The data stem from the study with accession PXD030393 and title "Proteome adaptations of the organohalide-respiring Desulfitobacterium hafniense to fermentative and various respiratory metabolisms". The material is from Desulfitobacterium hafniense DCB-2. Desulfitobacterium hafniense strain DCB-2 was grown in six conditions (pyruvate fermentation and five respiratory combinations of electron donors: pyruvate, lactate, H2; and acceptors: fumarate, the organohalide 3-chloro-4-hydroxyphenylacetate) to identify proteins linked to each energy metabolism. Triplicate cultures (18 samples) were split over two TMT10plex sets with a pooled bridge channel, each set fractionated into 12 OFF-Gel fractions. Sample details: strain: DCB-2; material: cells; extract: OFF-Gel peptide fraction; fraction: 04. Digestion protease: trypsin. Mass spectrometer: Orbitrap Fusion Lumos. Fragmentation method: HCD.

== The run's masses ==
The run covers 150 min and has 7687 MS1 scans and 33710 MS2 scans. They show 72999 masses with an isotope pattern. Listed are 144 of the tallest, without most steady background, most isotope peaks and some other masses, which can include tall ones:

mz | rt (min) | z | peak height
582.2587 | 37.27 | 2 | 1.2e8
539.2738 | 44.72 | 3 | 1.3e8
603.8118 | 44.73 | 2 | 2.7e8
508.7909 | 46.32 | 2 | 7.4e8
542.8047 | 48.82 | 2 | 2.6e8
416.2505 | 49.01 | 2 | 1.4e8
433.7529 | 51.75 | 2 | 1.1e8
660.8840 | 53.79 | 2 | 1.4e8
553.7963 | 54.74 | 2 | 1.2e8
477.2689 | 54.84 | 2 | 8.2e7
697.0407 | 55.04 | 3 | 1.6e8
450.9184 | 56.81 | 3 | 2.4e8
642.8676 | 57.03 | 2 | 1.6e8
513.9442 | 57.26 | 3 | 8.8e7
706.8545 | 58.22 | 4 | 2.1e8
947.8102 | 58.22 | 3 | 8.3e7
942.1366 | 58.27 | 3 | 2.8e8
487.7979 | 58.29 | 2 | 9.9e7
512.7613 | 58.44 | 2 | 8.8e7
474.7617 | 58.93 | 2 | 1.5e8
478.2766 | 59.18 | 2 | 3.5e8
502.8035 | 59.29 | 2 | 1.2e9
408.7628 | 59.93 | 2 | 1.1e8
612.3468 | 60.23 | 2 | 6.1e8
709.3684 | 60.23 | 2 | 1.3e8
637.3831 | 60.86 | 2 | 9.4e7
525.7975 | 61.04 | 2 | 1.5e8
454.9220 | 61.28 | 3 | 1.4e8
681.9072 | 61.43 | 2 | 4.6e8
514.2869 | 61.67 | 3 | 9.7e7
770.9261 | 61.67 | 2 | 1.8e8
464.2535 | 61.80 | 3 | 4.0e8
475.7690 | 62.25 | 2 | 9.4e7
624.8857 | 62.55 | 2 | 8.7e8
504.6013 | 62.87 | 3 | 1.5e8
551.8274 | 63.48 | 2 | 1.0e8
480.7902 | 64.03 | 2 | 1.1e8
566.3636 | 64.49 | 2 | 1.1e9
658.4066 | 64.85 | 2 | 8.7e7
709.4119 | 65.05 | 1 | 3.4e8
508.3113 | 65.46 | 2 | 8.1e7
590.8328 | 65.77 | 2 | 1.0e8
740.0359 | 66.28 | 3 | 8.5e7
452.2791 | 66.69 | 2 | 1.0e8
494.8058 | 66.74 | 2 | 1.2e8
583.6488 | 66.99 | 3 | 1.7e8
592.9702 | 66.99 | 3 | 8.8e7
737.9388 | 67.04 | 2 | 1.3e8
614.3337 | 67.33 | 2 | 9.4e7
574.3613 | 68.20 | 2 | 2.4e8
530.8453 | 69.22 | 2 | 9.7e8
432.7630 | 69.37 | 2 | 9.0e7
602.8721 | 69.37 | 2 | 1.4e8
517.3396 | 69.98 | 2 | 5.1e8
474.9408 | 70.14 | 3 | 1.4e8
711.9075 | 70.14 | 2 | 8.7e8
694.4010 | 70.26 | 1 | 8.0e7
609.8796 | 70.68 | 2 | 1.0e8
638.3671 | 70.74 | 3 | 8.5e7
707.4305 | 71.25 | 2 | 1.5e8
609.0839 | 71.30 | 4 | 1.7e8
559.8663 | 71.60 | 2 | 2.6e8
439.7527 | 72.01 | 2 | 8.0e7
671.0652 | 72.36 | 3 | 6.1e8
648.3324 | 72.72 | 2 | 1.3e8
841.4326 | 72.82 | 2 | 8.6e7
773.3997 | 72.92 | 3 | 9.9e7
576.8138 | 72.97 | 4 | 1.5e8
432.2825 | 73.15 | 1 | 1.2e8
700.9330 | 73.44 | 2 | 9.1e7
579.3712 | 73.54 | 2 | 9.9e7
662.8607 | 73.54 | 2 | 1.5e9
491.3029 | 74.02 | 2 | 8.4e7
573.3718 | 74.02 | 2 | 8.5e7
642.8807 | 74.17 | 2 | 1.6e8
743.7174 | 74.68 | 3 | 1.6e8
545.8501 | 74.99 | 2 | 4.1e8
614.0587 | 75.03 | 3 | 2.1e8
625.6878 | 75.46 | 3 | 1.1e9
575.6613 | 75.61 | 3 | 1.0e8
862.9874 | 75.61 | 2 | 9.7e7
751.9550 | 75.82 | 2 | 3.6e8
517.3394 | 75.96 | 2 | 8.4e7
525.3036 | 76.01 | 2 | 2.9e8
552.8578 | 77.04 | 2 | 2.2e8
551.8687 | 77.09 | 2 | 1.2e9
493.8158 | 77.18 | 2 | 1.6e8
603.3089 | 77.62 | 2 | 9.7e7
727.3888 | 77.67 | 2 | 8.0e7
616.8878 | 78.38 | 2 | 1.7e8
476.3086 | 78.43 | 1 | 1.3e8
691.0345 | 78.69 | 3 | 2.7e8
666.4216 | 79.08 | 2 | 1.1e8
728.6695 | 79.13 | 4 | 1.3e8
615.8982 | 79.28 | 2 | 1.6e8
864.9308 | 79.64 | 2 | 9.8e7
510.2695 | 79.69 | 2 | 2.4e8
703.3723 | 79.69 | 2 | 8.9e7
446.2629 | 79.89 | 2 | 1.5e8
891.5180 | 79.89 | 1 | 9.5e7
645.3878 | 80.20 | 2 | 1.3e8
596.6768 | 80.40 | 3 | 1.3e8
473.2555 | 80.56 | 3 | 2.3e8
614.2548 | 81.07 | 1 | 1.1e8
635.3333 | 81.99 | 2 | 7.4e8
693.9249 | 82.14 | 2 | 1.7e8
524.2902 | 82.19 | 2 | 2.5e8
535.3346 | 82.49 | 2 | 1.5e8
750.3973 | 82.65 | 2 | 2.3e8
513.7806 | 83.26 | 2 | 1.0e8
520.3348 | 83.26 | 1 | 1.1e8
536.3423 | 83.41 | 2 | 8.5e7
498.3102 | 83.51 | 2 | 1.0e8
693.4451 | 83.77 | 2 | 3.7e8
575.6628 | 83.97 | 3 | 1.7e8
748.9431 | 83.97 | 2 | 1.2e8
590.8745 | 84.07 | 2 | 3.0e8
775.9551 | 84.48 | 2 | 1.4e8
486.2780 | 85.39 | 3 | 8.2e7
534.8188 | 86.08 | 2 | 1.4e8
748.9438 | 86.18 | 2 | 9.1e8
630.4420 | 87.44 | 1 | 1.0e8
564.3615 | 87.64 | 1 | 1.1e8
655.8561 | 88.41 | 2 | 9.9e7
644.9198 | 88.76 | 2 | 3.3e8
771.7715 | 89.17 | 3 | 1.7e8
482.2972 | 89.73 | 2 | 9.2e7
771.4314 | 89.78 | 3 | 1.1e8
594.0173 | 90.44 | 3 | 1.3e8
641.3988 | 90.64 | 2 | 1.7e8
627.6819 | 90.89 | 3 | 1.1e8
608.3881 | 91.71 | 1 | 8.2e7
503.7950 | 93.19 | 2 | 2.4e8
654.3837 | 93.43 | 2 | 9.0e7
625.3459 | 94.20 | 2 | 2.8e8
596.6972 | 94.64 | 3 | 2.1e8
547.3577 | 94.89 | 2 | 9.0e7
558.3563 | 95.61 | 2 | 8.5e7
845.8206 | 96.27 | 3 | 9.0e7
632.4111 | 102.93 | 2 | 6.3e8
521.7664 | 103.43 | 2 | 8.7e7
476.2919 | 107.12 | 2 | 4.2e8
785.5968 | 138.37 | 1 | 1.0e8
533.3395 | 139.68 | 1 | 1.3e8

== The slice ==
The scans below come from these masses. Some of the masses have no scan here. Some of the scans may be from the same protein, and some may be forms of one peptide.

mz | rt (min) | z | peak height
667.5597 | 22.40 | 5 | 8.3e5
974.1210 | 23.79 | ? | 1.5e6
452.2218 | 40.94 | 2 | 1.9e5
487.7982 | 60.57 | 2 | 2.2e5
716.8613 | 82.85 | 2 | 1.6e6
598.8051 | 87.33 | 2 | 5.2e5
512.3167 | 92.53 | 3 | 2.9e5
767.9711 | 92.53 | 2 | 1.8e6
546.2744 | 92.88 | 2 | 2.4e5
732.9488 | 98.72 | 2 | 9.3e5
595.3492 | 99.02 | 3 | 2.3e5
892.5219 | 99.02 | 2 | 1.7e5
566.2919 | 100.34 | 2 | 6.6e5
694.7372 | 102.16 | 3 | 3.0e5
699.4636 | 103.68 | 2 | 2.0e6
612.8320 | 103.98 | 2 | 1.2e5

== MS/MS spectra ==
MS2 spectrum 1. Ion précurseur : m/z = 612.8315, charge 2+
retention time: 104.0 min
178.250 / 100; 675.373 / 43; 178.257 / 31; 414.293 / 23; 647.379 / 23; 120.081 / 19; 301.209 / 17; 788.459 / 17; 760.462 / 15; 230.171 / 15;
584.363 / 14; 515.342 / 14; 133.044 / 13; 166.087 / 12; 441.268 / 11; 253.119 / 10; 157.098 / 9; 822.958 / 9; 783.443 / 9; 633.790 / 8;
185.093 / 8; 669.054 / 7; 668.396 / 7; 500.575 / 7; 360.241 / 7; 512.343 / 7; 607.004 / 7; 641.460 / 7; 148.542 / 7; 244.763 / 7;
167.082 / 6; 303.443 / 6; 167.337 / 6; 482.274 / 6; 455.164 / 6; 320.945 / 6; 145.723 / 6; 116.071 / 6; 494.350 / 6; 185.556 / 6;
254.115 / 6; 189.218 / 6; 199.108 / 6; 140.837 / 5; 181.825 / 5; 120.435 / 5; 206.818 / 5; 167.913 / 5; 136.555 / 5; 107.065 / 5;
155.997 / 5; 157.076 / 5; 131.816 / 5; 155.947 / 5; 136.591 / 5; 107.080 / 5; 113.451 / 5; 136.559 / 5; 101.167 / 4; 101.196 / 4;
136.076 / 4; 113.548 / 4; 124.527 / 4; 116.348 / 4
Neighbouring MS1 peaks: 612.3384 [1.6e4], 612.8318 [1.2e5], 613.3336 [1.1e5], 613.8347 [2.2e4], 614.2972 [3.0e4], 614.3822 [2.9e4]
Candidates, best first: {"[TMT6plex]-AITC[Carbamidomethyl]LPSSF": "99%"}
From: Transcriptional regulator, LysR family (Dhaf_4615, B8FXL5)
Assignments:
y1+ +F 166.087
y2+ +S 253.119
b1+ +[TMT6plex]-A 301.209
b2+ +I 414.293
b3+ +T 515.342
b4+ +C[Carbamidomethyl] 675.373
b5+ +L 788.459
a4+ 647.379
a5+ 760.462
F immonium 120.081
C(cam) immonium 133.044
whole tag 230.171

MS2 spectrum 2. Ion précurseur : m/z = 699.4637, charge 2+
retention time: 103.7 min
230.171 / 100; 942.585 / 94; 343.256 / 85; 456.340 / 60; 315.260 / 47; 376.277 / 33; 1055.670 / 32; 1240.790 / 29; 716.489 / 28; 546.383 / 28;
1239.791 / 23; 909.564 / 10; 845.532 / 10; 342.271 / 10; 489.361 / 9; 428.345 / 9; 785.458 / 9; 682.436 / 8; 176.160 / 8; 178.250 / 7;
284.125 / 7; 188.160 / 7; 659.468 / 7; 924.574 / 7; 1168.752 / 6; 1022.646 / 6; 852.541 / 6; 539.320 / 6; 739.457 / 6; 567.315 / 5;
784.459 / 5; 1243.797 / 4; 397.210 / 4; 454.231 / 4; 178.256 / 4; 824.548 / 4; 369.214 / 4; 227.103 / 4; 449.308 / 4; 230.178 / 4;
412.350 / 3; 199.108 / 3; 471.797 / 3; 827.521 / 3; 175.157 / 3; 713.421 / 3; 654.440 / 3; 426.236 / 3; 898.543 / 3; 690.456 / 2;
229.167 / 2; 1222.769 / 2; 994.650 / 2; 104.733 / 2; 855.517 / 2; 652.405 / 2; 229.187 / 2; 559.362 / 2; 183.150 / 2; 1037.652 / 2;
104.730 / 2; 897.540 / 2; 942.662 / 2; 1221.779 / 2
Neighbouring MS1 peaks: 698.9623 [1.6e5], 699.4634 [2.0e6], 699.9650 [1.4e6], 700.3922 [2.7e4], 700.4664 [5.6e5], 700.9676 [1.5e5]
Candidates, best first: {"[TMT6plex]-ILPEGLGIK[TMT6plex]": "99%"}
From: Phosphoribosylformylglycinamidine cyclo-ligase (purM, B8FP03)
Assignments:
y1+ +K[TMT6plex] 376.277
y2+ +I 489.361
y3+ +G 546.383
y4+ +L 659.468
y5+ +G 716.489
y6+ +E 845.532
y7+ +P 942.585
y7++ 471.797
y8+ +L 1055.670
b1+ +[TMT6plex]-I 343.256
b2+ +L 456.340
b4+ +PE 682.436
b5+ +G 739.457
b6+ +L 852.541
b7+ +G 909.564
b8+ +I 1022.646
y6-H2O+ 827.521
y7-H2O+ 924.574
y8-H2O+ 1037.652
a1+ 315.260
a2+ 428.345
a4+ 654.440
a6+ 824.548
a8+ 994.650
p-H2O++ 690.456
int. PE-CO 199.108
int. PE 227.103
int. PEG 284.125
int. LPEG 397.210
int. PEGLG 454.231
int. PEGLGI 567.315
whole tag 230.171

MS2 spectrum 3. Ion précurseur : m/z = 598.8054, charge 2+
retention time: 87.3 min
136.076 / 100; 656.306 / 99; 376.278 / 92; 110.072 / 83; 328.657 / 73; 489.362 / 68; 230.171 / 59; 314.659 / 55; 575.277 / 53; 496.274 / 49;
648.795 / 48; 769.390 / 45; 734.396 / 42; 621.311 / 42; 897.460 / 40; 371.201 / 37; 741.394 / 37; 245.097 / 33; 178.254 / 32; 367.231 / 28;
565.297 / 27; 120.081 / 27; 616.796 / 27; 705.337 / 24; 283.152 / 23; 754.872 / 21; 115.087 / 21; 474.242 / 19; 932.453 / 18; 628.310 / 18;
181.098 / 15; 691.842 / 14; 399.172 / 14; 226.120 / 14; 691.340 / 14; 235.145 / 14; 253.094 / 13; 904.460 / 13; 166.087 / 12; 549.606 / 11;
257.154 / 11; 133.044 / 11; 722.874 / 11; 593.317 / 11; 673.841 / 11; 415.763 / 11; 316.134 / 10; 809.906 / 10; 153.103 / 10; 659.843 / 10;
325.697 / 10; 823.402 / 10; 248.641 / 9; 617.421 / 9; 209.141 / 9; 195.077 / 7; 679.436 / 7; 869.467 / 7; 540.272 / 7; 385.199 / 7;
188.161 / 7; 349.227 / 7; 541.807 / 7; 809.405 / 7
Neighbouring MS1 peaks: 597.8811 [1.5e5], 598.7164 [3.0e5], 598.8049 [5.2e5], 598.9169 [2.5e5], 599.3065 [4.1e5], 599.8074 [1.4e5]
Candidates, best first: no peptide assigned

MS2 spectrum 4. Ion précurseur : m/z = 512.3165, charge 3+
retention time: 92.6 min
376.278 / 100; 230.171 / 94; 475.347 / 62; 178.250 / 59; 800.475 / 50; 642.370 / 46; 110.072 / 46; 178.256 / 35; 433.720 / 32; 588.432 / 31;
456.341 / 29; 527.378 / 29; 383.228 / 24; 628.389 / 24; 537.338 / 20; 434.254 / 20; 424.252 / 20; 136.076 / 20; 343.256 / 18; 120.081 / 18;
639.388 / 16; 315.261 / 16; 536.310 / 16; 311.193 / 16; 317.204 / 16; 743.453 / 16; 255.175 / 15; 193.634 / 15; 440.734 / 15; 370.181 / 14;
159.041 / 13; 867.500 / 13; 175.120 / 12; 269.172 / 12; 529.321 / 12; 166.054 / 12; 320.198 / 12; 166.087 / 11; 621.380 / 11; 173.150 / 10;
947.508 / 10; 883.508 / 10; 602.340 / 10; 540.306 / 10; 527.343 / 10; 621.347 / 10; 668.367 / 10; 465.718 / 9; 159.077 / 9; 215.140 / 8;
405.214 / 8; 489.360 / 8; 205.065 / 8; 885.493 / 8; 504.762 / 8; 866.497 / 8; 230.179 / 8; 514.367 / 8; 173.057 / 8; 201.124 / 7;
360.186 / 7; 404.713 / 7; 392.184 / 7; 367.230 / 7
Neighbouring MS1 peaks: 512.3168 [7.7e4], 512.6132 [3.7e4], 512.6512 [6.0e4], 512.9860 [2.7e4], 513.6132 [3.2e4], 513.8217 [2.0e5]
Candidates, best first: {"[TMT6plex]-LLATDGM[Oxidation]LVK[TMT6plex]": "99%"}
From: Arsenate reductase and related (Dhaf_2269, B8FST9)
Assignments:
y1+ +K[TMT6plex] 376.278
y2+ +V 475.347
y3+ +L 588.432
y8++ 540.306
b1+ +[TMT6plex]-L 343.256
b2+ +L 456.341
b3+ +A 527.378
b5+ +TD 743.453
b6+ +G 800.475
b7+ +M[Oxidation] 947.508
b7-CH4SO+ 883.508
a1+ 315.261
whole tag 230.171

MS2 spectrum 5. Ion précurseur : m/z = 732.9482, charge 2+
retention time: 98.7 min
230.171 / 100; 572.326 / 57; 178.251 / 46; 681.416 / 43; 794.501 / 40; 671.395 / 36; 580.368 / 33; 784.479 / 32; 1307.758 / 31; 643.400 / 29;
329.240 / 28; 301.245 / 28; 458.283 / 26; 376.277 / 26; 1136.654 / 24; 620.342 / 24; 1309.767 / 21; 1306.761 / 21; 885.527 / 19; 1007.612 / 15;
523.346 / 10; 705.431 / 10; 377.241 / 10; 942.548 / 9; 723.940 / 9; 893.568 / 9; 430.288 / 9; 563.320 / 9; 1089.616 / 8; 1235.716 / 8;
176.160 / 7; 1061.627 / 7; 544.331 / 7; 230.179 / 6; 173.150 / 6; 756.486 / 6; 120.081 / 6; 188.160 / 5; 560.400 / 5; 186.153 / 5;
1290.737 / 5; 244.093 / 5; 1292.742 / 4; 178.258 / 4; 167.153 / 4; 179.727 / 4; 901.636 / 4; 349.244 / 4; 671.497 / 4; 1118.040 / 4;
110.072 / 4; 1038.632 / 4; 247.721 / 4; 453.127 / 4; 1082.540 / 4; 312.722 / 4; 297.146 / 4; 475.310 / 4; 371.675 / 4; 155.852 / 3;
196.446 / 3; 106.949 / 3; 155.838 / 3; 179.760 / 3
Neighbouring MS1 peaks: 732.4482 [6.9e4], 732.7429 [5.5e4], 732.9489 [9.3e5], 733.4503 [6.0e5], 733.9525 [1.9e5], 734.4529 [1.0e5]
Candidates, best first: {"[TMT6plex]-VENVLTGFK[TMT6plex]": "99%"}
From: Phosphoglucomutase (Dhaf_2815, B8FXC0)
Assignments:
y1+ +K[TMT6plex] 376.277
y2+ +F 523.346
y3+ +G 580.368
y4+ +T 681.416
y5+ +L 794.501
y6+ +V 893.568
y7+ +N 1007.612
y8+ +E 1136.654
b1+ +[TMT6plex]-V 329.240
b2+ +E 458.283
b3+ +N 572.326
b4+ +V 671.395
b5+ +L 784.479
b6+ +T 885.527
b7+ +G 942.548
b8+ +F 1089.616
a1+ 301.245
a2+ 430.288
a3+ 544.331
a4+ 643.400
a5+ 756.486
a8+ 1061.627
p-H2O++ 723.940
int. EN 244.093
F immonium 120.081
whole tag 230.171

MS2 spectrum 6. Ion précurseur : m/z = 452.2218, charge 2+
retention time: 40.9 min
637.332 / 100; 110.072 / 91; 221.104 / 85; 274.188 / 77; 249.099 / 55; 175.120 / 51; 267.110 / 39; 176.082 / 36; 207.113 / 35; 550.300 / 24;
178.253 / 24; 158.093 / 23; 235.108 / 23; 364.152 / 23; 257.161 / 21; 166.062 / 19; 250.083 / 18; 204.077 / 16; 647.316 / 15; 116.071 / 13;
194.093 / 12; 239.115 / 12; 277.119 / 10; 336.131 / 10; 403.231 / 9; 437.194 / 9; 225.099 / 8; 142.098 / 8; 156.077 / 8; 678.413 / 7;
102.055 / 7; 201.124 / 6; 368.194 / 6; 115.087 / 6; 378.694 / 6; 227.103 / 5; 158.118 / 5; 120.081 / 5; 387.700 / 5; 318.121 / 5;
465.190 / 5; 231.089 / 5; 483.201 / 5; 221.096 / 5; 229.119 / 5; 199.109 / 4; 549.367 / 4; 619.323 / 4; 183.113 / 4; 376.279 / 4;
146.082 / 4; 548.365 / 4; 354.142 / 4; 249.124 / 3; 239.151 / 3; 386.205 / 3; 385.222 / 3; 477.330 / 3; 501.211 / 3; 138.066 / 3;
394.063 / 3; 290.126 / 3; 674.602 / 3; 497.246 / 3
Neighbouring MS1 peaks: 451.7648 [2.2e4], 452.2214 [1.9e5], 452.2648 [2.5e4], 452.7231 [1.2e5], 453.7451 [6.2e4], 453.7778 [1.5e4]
Candidates, best first: {"EHSFEVR": "99%"}
From: Arsenate reductase and related (Dhaf_2269, B8FST9)
Assignments:
y1+ +R 175.120
y2+ +V 274.188
y3+ +E 403.231
y4+ +F 550.300
y5+ +S 637.332
y6++ +H 387.700
b2+ +EH 267.110
b3+ +S 354.142
b4+ +F 501.211
y1-NH3+ 158.093
y2-NH3+ 257.161
y3-H2O+ 385.222
y3-NH3+ 386.205
y5-H2O+ 619.323
y6-H2O++ 378.694
b2-H2O+ 249.099
b3-H2O+ 336.131
b4-H2O+ 483.201
a1+ 102.055
a2+ 239.115
int. EV-CO 201.124
int. SF-CO 207.113
int. HS 225.099
int. EV 229.119
int. SF 235.108
int. FE-CO 249.124
int. FE 277.119
int. SFE 364.152
H immonium 110.072
F immonium 120.081

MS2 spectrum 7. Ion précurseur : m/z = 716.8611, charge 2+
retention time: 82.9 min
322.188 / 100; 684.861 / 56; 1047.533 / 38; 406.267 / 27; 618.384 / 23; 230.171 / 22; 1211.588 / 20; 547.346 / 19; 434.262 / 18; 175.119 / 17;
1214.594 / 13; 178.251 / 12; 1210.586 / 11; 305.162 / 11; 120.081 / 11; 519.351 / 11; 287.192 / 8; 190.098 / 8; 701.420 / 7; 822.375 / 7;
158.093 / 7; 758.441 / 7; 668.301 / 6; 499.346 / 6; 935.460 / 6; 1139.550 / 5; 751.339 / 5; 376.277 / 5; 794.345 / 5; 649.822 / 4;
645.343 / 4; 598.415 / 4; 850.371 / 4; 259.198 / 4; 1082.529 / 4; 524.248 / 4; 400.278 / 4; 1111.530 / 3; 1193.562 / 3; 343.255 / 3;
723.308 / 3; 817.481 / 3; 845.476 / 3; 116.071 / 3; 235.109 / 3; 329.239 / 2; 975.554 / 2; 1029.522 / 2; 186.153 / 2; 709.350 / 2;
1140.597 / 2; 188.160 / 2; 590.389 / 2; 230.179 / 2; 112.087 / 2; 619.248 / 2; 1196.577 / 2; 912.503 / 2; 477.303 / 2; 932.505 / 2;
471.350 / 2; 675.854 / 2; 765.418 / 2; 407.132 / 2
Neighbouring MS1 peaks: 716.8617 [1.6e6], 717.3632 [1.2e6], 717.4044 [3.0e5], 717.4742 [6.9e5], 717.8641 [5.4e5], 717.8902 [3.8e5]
Candidates, best first: {"[TMT6plex]-GFLAM[Oxidation]GSSDFR": "99%"}
From: Methyl-accepting chemotaxis sensory transducer (Dhaf_4636, B8FXN6)
Assignments:
y1+ +R 175.119
y2+ +F 322.188
y4+ +SD 524.248
y6+ +GS 668.301
b1+ +[TMT6plex]-G 287.192
b2+ +F 434.262
b3+ +L 547.346
b4+ +A 618.384
b5+ +M[Oxidation] 765.418
b9+ 1111.530
y1-NH3+ 158.093
y2-NH3+ 305.162
y7-CH4SO+ 751.339
y8-CH4SO+ 822.375
y9-CH4SO+ 935.460
y10-CH4SO+ 1082.529
b5-CH4SO+ 701.420
b6-CH4SO+ 758.441
b7-CH4SO+ 845.476
b8-CH4SO+ 932.505
b9-CH4SO+ 1047.533
a1+ 259.198
a2+ 406.267
a3+ 519.351
a4+ 590.389
p-CH4SO++ 684.861
R-NH3 immonium 112.087
F immonium 120.081
whole tag 230.171

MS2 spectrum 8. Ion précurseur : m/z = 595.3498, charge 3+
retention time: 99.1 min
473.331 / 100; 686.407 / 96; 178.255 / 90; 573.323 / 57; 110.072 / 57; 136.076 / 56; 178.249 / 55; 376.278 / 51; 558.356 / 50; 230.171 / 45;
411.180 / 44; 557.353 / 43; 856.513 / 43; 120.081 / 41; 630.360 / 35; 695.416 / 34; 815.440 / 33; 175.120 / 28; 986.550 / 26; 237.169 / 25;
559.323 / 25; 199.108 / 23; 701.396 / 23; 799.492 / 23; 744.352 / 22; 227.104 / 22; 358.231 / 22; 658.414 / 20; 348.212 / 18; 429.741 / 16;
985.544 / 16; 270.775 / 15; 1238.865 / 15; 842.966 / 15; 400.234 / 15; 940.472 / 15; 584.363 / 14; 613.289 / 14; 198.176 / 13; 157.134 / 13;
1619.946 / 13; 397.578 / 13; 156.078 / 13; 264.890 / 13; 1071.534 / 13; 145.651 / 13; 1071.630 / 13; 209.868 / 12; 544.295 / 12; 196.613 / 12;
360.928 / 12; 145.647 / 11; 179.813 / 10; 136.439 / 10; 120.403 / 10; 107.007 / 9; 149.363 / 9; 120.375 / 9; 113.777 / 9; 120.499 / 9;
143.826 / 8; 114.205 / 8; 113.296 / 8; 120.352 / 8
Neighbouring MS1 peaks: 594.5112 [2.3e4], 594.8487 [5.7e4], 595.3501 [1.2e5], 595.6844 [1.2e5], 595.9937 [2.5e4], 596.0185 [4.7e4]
Candidates, best first: {"[TMT6plex]-QTNLLGLNAAIEAAR": "99%"}
From: Methyl-accepting chemotaxis sensory transducer (Dhaf_4636, B8FXN6)
Assignments:
y1+ +R 175.120
y5+ 559.323
y6+ +A 630.360
y7+ +A 701.396
y8+ +N 815.440
y10+ +GL 985.544
b1+ +[TMT6plex]-Q 358.231
b3+ +TN 573.323
b4+ +L 686.407
b5+ +L 799.492
b6+ +G 856.513
a4+ 658.414
whole tag 230.171

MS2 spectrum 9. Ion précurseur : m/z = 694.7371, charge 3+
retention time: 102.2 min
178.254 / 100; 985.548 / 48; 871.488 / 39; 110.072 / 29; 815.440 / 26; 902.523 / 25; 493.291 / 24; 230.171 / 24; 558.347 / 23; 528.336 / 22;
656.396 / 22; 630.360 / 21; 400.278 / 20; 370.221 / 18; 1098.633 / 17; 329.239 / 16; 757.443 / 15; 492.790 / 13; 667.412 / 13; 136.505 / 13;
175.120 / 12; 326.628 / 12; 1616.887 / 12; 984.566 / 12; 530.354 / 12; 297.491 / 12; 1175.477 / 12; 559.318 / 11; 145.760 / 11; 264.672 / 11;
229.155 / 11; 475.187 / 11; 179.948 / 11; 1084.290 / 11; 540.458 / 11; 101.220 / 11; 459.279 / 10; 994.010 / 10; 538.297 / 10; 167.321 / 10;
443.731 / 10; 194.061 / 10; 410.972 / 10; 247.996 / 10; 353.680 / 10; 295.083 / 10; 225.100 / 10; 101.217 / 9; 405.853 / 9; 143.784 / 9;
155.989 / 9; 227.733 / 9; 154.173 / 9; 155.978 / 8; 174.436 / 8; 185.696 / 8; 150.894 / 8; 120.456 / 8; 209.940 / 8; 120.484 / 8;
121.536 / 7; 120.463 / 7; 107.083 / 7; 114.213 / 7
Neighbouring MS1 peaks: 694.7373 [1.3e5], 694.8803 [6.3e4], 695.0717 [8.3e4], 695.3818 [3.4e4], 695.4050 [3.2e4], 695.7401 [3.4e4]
Against scan 8, this peptide measures about 298.16 Da heavier. Shared peaks include that scan's y1+, y5+, y6+, y8+ and y10+. Moved by the same mass: scan 8's b1+ to 656.396 (b4+ here), b3+ to 871.488 (b6+ here), b4+ to 984.566 (b7+ here).
Candidates, best first: {"[TMT6plex]-VAQQTNLLGLNAAIEAAR": "99%"}
From: Methyl-accepting chemotaxis sensory transducer (Dhaf_4636, B8FXN6)
Assignments:
y1+ +R 175.120
y5+ 559.318
y6+ +A 630.360
y8+ +NA 815.440
y10+ +GL 985.548
y11+ +L 1098.633
b1+ +[TMT6plex]-V 329.239
b2+ +A 400.278
b3+ +Q 528.336
b4+ +Q 656.396
b5+ +T 757.443
b6+ +N 871.488
b7+ +L 984.566
whole tag 230.171

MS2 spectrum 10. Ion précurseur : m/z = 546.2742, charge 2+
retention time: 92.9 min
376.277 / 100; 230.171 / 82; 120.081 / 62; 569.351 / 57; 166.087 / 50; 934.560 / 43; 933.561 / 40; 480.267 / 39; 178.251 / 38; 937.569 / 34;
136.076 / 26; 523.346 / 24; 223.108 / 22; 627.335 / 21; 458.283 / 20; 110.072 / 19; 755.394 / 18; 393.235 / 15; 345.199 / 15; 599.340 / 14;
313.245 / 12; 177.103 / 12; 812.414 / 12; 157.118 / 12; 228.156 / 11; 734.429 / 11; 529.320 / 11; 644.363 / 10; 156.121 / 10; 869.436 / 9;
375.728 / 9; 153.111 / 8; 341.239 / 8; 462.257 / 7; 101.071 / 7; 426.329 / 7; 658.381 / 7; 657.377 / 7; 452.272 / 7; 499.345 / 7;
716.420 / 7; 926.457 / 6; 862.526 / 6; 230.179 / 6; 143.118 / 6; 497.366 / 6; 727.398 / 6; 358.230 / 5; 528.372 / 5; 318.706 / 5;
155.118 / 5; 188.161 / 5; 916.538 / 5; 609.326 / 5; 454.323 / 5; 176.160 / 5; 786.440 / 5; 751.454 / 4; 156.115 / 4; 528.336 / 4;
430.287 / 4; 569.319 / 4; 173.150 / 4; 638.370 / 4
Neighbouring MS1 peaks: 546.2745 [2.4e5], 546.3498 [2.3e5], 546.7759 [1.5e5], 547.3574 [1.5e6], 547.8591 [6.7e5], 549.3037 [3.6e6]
Candidates, best first: {"[TMT6plex]-YSFQGGGF": "99%"}
From: Phosphoglucomutase (Dhaf_2815, B8FXC0)
Assignments:
y1+ +F 166.087
y2+ +G 223.108
b1+ +[TMT6plex]-Y 393.235
b2+ +S 480.267
b3+ +F 627.335
b4+ +Q 755.394
b5+ +G 812.414
b6+ +G 869.436
b7+ +G 926.457
b2-H2O+ 462.257
b3-H2O+ 609.326
a2+ 452.272
a3+ 599.340
a4+ 727.398
Q immonium 101.071
F immonium 120.081
Y immonium 136.076
whole tag 230.171

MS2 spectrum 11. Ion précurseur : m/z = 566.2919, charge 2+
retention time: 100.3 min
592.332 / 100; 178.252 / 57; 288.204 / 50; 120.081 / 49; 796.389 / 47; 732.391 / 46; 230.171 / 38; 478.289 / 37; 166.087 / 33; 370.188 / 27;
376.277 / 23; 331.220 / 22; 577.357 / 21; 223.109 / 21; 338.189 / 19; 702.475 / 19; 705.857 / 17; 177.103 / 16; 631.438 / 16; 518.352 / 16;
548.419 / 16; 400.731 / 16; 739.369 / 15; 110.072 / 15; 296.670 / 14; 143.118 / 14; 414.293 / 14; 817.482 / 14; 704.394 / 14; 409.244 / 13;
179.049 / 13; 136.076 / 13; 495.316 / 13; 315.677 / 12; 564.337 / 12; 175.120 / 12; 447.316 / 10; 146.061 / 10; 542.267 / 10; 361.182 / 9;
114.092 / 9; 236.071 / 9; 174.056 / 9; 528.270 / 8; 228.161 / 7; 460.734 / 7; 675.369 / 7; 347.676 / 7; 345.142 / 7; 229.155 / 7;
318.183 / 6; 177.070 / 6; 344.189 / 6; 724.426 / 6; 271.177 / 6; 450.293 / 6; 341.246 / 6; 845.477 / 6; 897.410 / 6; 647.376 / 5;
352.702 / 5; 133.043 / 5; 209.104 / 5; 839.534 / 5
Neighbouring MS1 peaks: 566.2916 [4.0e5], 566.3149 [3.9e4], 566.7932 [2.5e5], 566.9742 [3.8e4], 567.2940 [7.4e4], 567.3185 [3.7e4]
Candidates, best first: {"[TMT6plex]-TFNM[Oxidation]GIGF": "99%"}
From: Phosphoribosylformylglycinamidine cyclo-ligase (purM, B8FP03)
Assignments:
y1+ +F 166.087
y2+ +G 223.109
b1+ +[TMT6plex]-T 331.220
b2+ +F 478.289
b3+ +N 592.332
b4+ +M[Oxidation] 739.369
b5+ +G 796.389
y3-H2O+ 318.183
b4-CH4SO+ 675.369
b5-CH4SO+ 732.391
b6-CH4SO+ 845.477
a2+ 450.293
a3+ 564.337
F immonium 120.081
whole tag 230.171

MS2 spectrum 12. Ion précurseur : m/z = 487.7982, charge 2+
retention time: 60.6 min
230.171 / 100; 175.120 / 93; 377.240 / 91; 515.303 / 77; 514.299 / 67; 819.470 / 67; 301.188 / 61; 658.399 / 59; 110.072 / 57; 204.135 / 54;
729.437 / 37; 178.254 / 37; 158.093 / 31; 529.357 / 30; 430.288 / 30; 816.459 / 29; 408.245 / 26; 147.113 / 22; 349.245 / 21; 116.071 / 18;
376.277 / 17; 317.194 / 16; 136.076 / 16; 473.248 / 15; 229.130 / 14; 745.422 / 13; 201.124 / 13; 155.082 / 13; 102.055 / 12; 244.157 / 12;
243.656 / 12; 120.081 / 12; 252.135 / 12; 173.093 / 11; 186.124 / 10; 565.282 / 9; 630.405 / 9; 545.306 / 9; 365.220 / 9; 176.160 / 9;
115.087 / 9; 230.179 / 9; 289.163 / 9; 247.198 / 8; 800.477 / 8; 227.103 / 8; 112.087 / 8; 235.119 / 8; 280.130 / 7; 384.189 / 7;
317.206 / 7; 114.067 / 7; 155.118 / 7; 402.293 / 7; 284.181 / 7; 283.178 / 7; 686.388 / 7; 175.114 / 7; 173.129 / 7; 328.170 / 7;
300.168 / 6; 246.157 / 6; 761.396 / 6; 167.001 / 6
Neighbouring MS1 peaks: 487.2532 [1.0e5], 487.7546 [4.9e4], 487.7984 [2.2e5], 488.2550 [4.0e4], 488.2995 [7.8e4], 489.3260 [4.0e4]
Candidates, best first: {"[TMT6plex]-SLVEAAR": "99%"}
From: Transcriptional regulator, LysR family (Dhaf_4615, B8FXL5)
Assignments:
y1+ +R 175.120
y2+ +A 246.157
y3+ +A 317.194
y5+ +VE 545.306
b1+ +[TMT6plex]-S 317.206
b2+ +L 430.288
b3+ +V 529.357
b4+ +E 658.399
b5+ +A 729.437
b6+ +A 800.477
y1-NH3+ 158.093
y2-NH3+ 229.130
y3-NH3+ 300.168
a2+ 402.293
a4+ 630.405
E immonium 102.055
R-NH3 immonium 112.087
whole tag 230.171

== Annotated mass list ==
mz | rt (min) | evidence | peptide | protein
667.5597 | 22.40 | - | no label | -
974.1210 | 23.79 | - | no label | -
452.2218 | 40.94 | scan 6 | EHSFEVR | Arsenate reductase and related (B8FST9)
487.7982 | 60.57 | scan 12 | [TMT6plex]-SLVEAAR | Transcriptional regulator, LysR family (B8FXL5)
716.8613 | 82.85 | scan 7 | [TMT6plex]-GFLAM[Oxidation]GSSDFR | Methyl-accepting chemotaxis sensory transducer (B8FXN6)
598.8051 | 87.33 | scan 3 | no label | -
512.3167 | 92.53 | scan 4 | [TMT6plex]-LLATDGM[Oxidation]LVK[TMT6plex] | Arsenate reductase and related (B8FST9)
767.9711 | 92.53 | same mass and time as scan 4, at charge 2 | [TMT6plex]-LLATDGM[Oxidation]LVK[TMT6plex] | Arsenate reductase and related (B8FST9)
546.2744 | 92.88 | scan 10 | [TMT6plex]-YSFQGGGF | Phosphoglucomutase (B8FXC0)
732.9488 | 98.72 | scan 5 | [TMT6plex]-VENVLTGFK[TMT6plex] | Phosphoglucomutase (B8FXC0)
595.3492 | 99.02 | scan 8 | [TMT6plex]-QTNLLGLNAAIEAAR | Methyl-accepting chemotaxis sensory transducer (B8FXN6)
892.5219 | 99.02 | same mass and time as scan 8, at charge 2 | [TMT6plex]-QTNLLGLNAAIEAAR | Methyl-accepting chemotaxis sensory transducer (B8FXN6)
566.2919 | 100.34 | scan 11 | [TMT6plex]-TFNM[Oxidation]GIGF | purM
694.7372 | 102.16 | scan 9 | [TMT6plex]-VAQQTNLLGLNAAIEAAR | Methyl-accepting chemotaxis sensory transducer (B8FXN6)
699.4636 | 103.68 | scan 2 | [TMT6plex]-ILPEGLGIK[TMT6plex] | purM
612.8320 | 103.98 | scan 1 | [TMT6plex]-AITC[Carbamidomethyl]LPSSF | Transcriptional regulator, LysR family (B8FXL5)

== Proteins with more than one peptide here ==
- Scans 1 and 12: 2 peptides of Transcriptional regulator, LysR family (Dhaf_4615, B8FXL5). These scans cover residues 21-27 and 242-250 of its 307 residues.
- Scans 2 and 11: 2 peptides of Phosphoribosylformylglycinamidine cyclo-ligase (purM, B8FP03). These scans cover residues 256-264 and 293-300 of its 339 residues.
- Scans 4 and 6: 2 peptides of Arsenate reductase and related (Dhaf_2269, B8FST9). These scans cover residues 23-29 and 83-92 of its 118 residues.
- Scans 5 and 10: 2 peptides of Phosphoglucomutase (Dhaf_2815, B8FXC0). These scans cover residues 372-380 and 525-532 of its 575 residues.
- Scans 7, 8 and 9: 3 peptides of Methyl-accepting chemotaxis sensory transducer (Dhaf_4636, B8FXN6). These scans cover residues 101-111 and 257-274 of its 356 residues.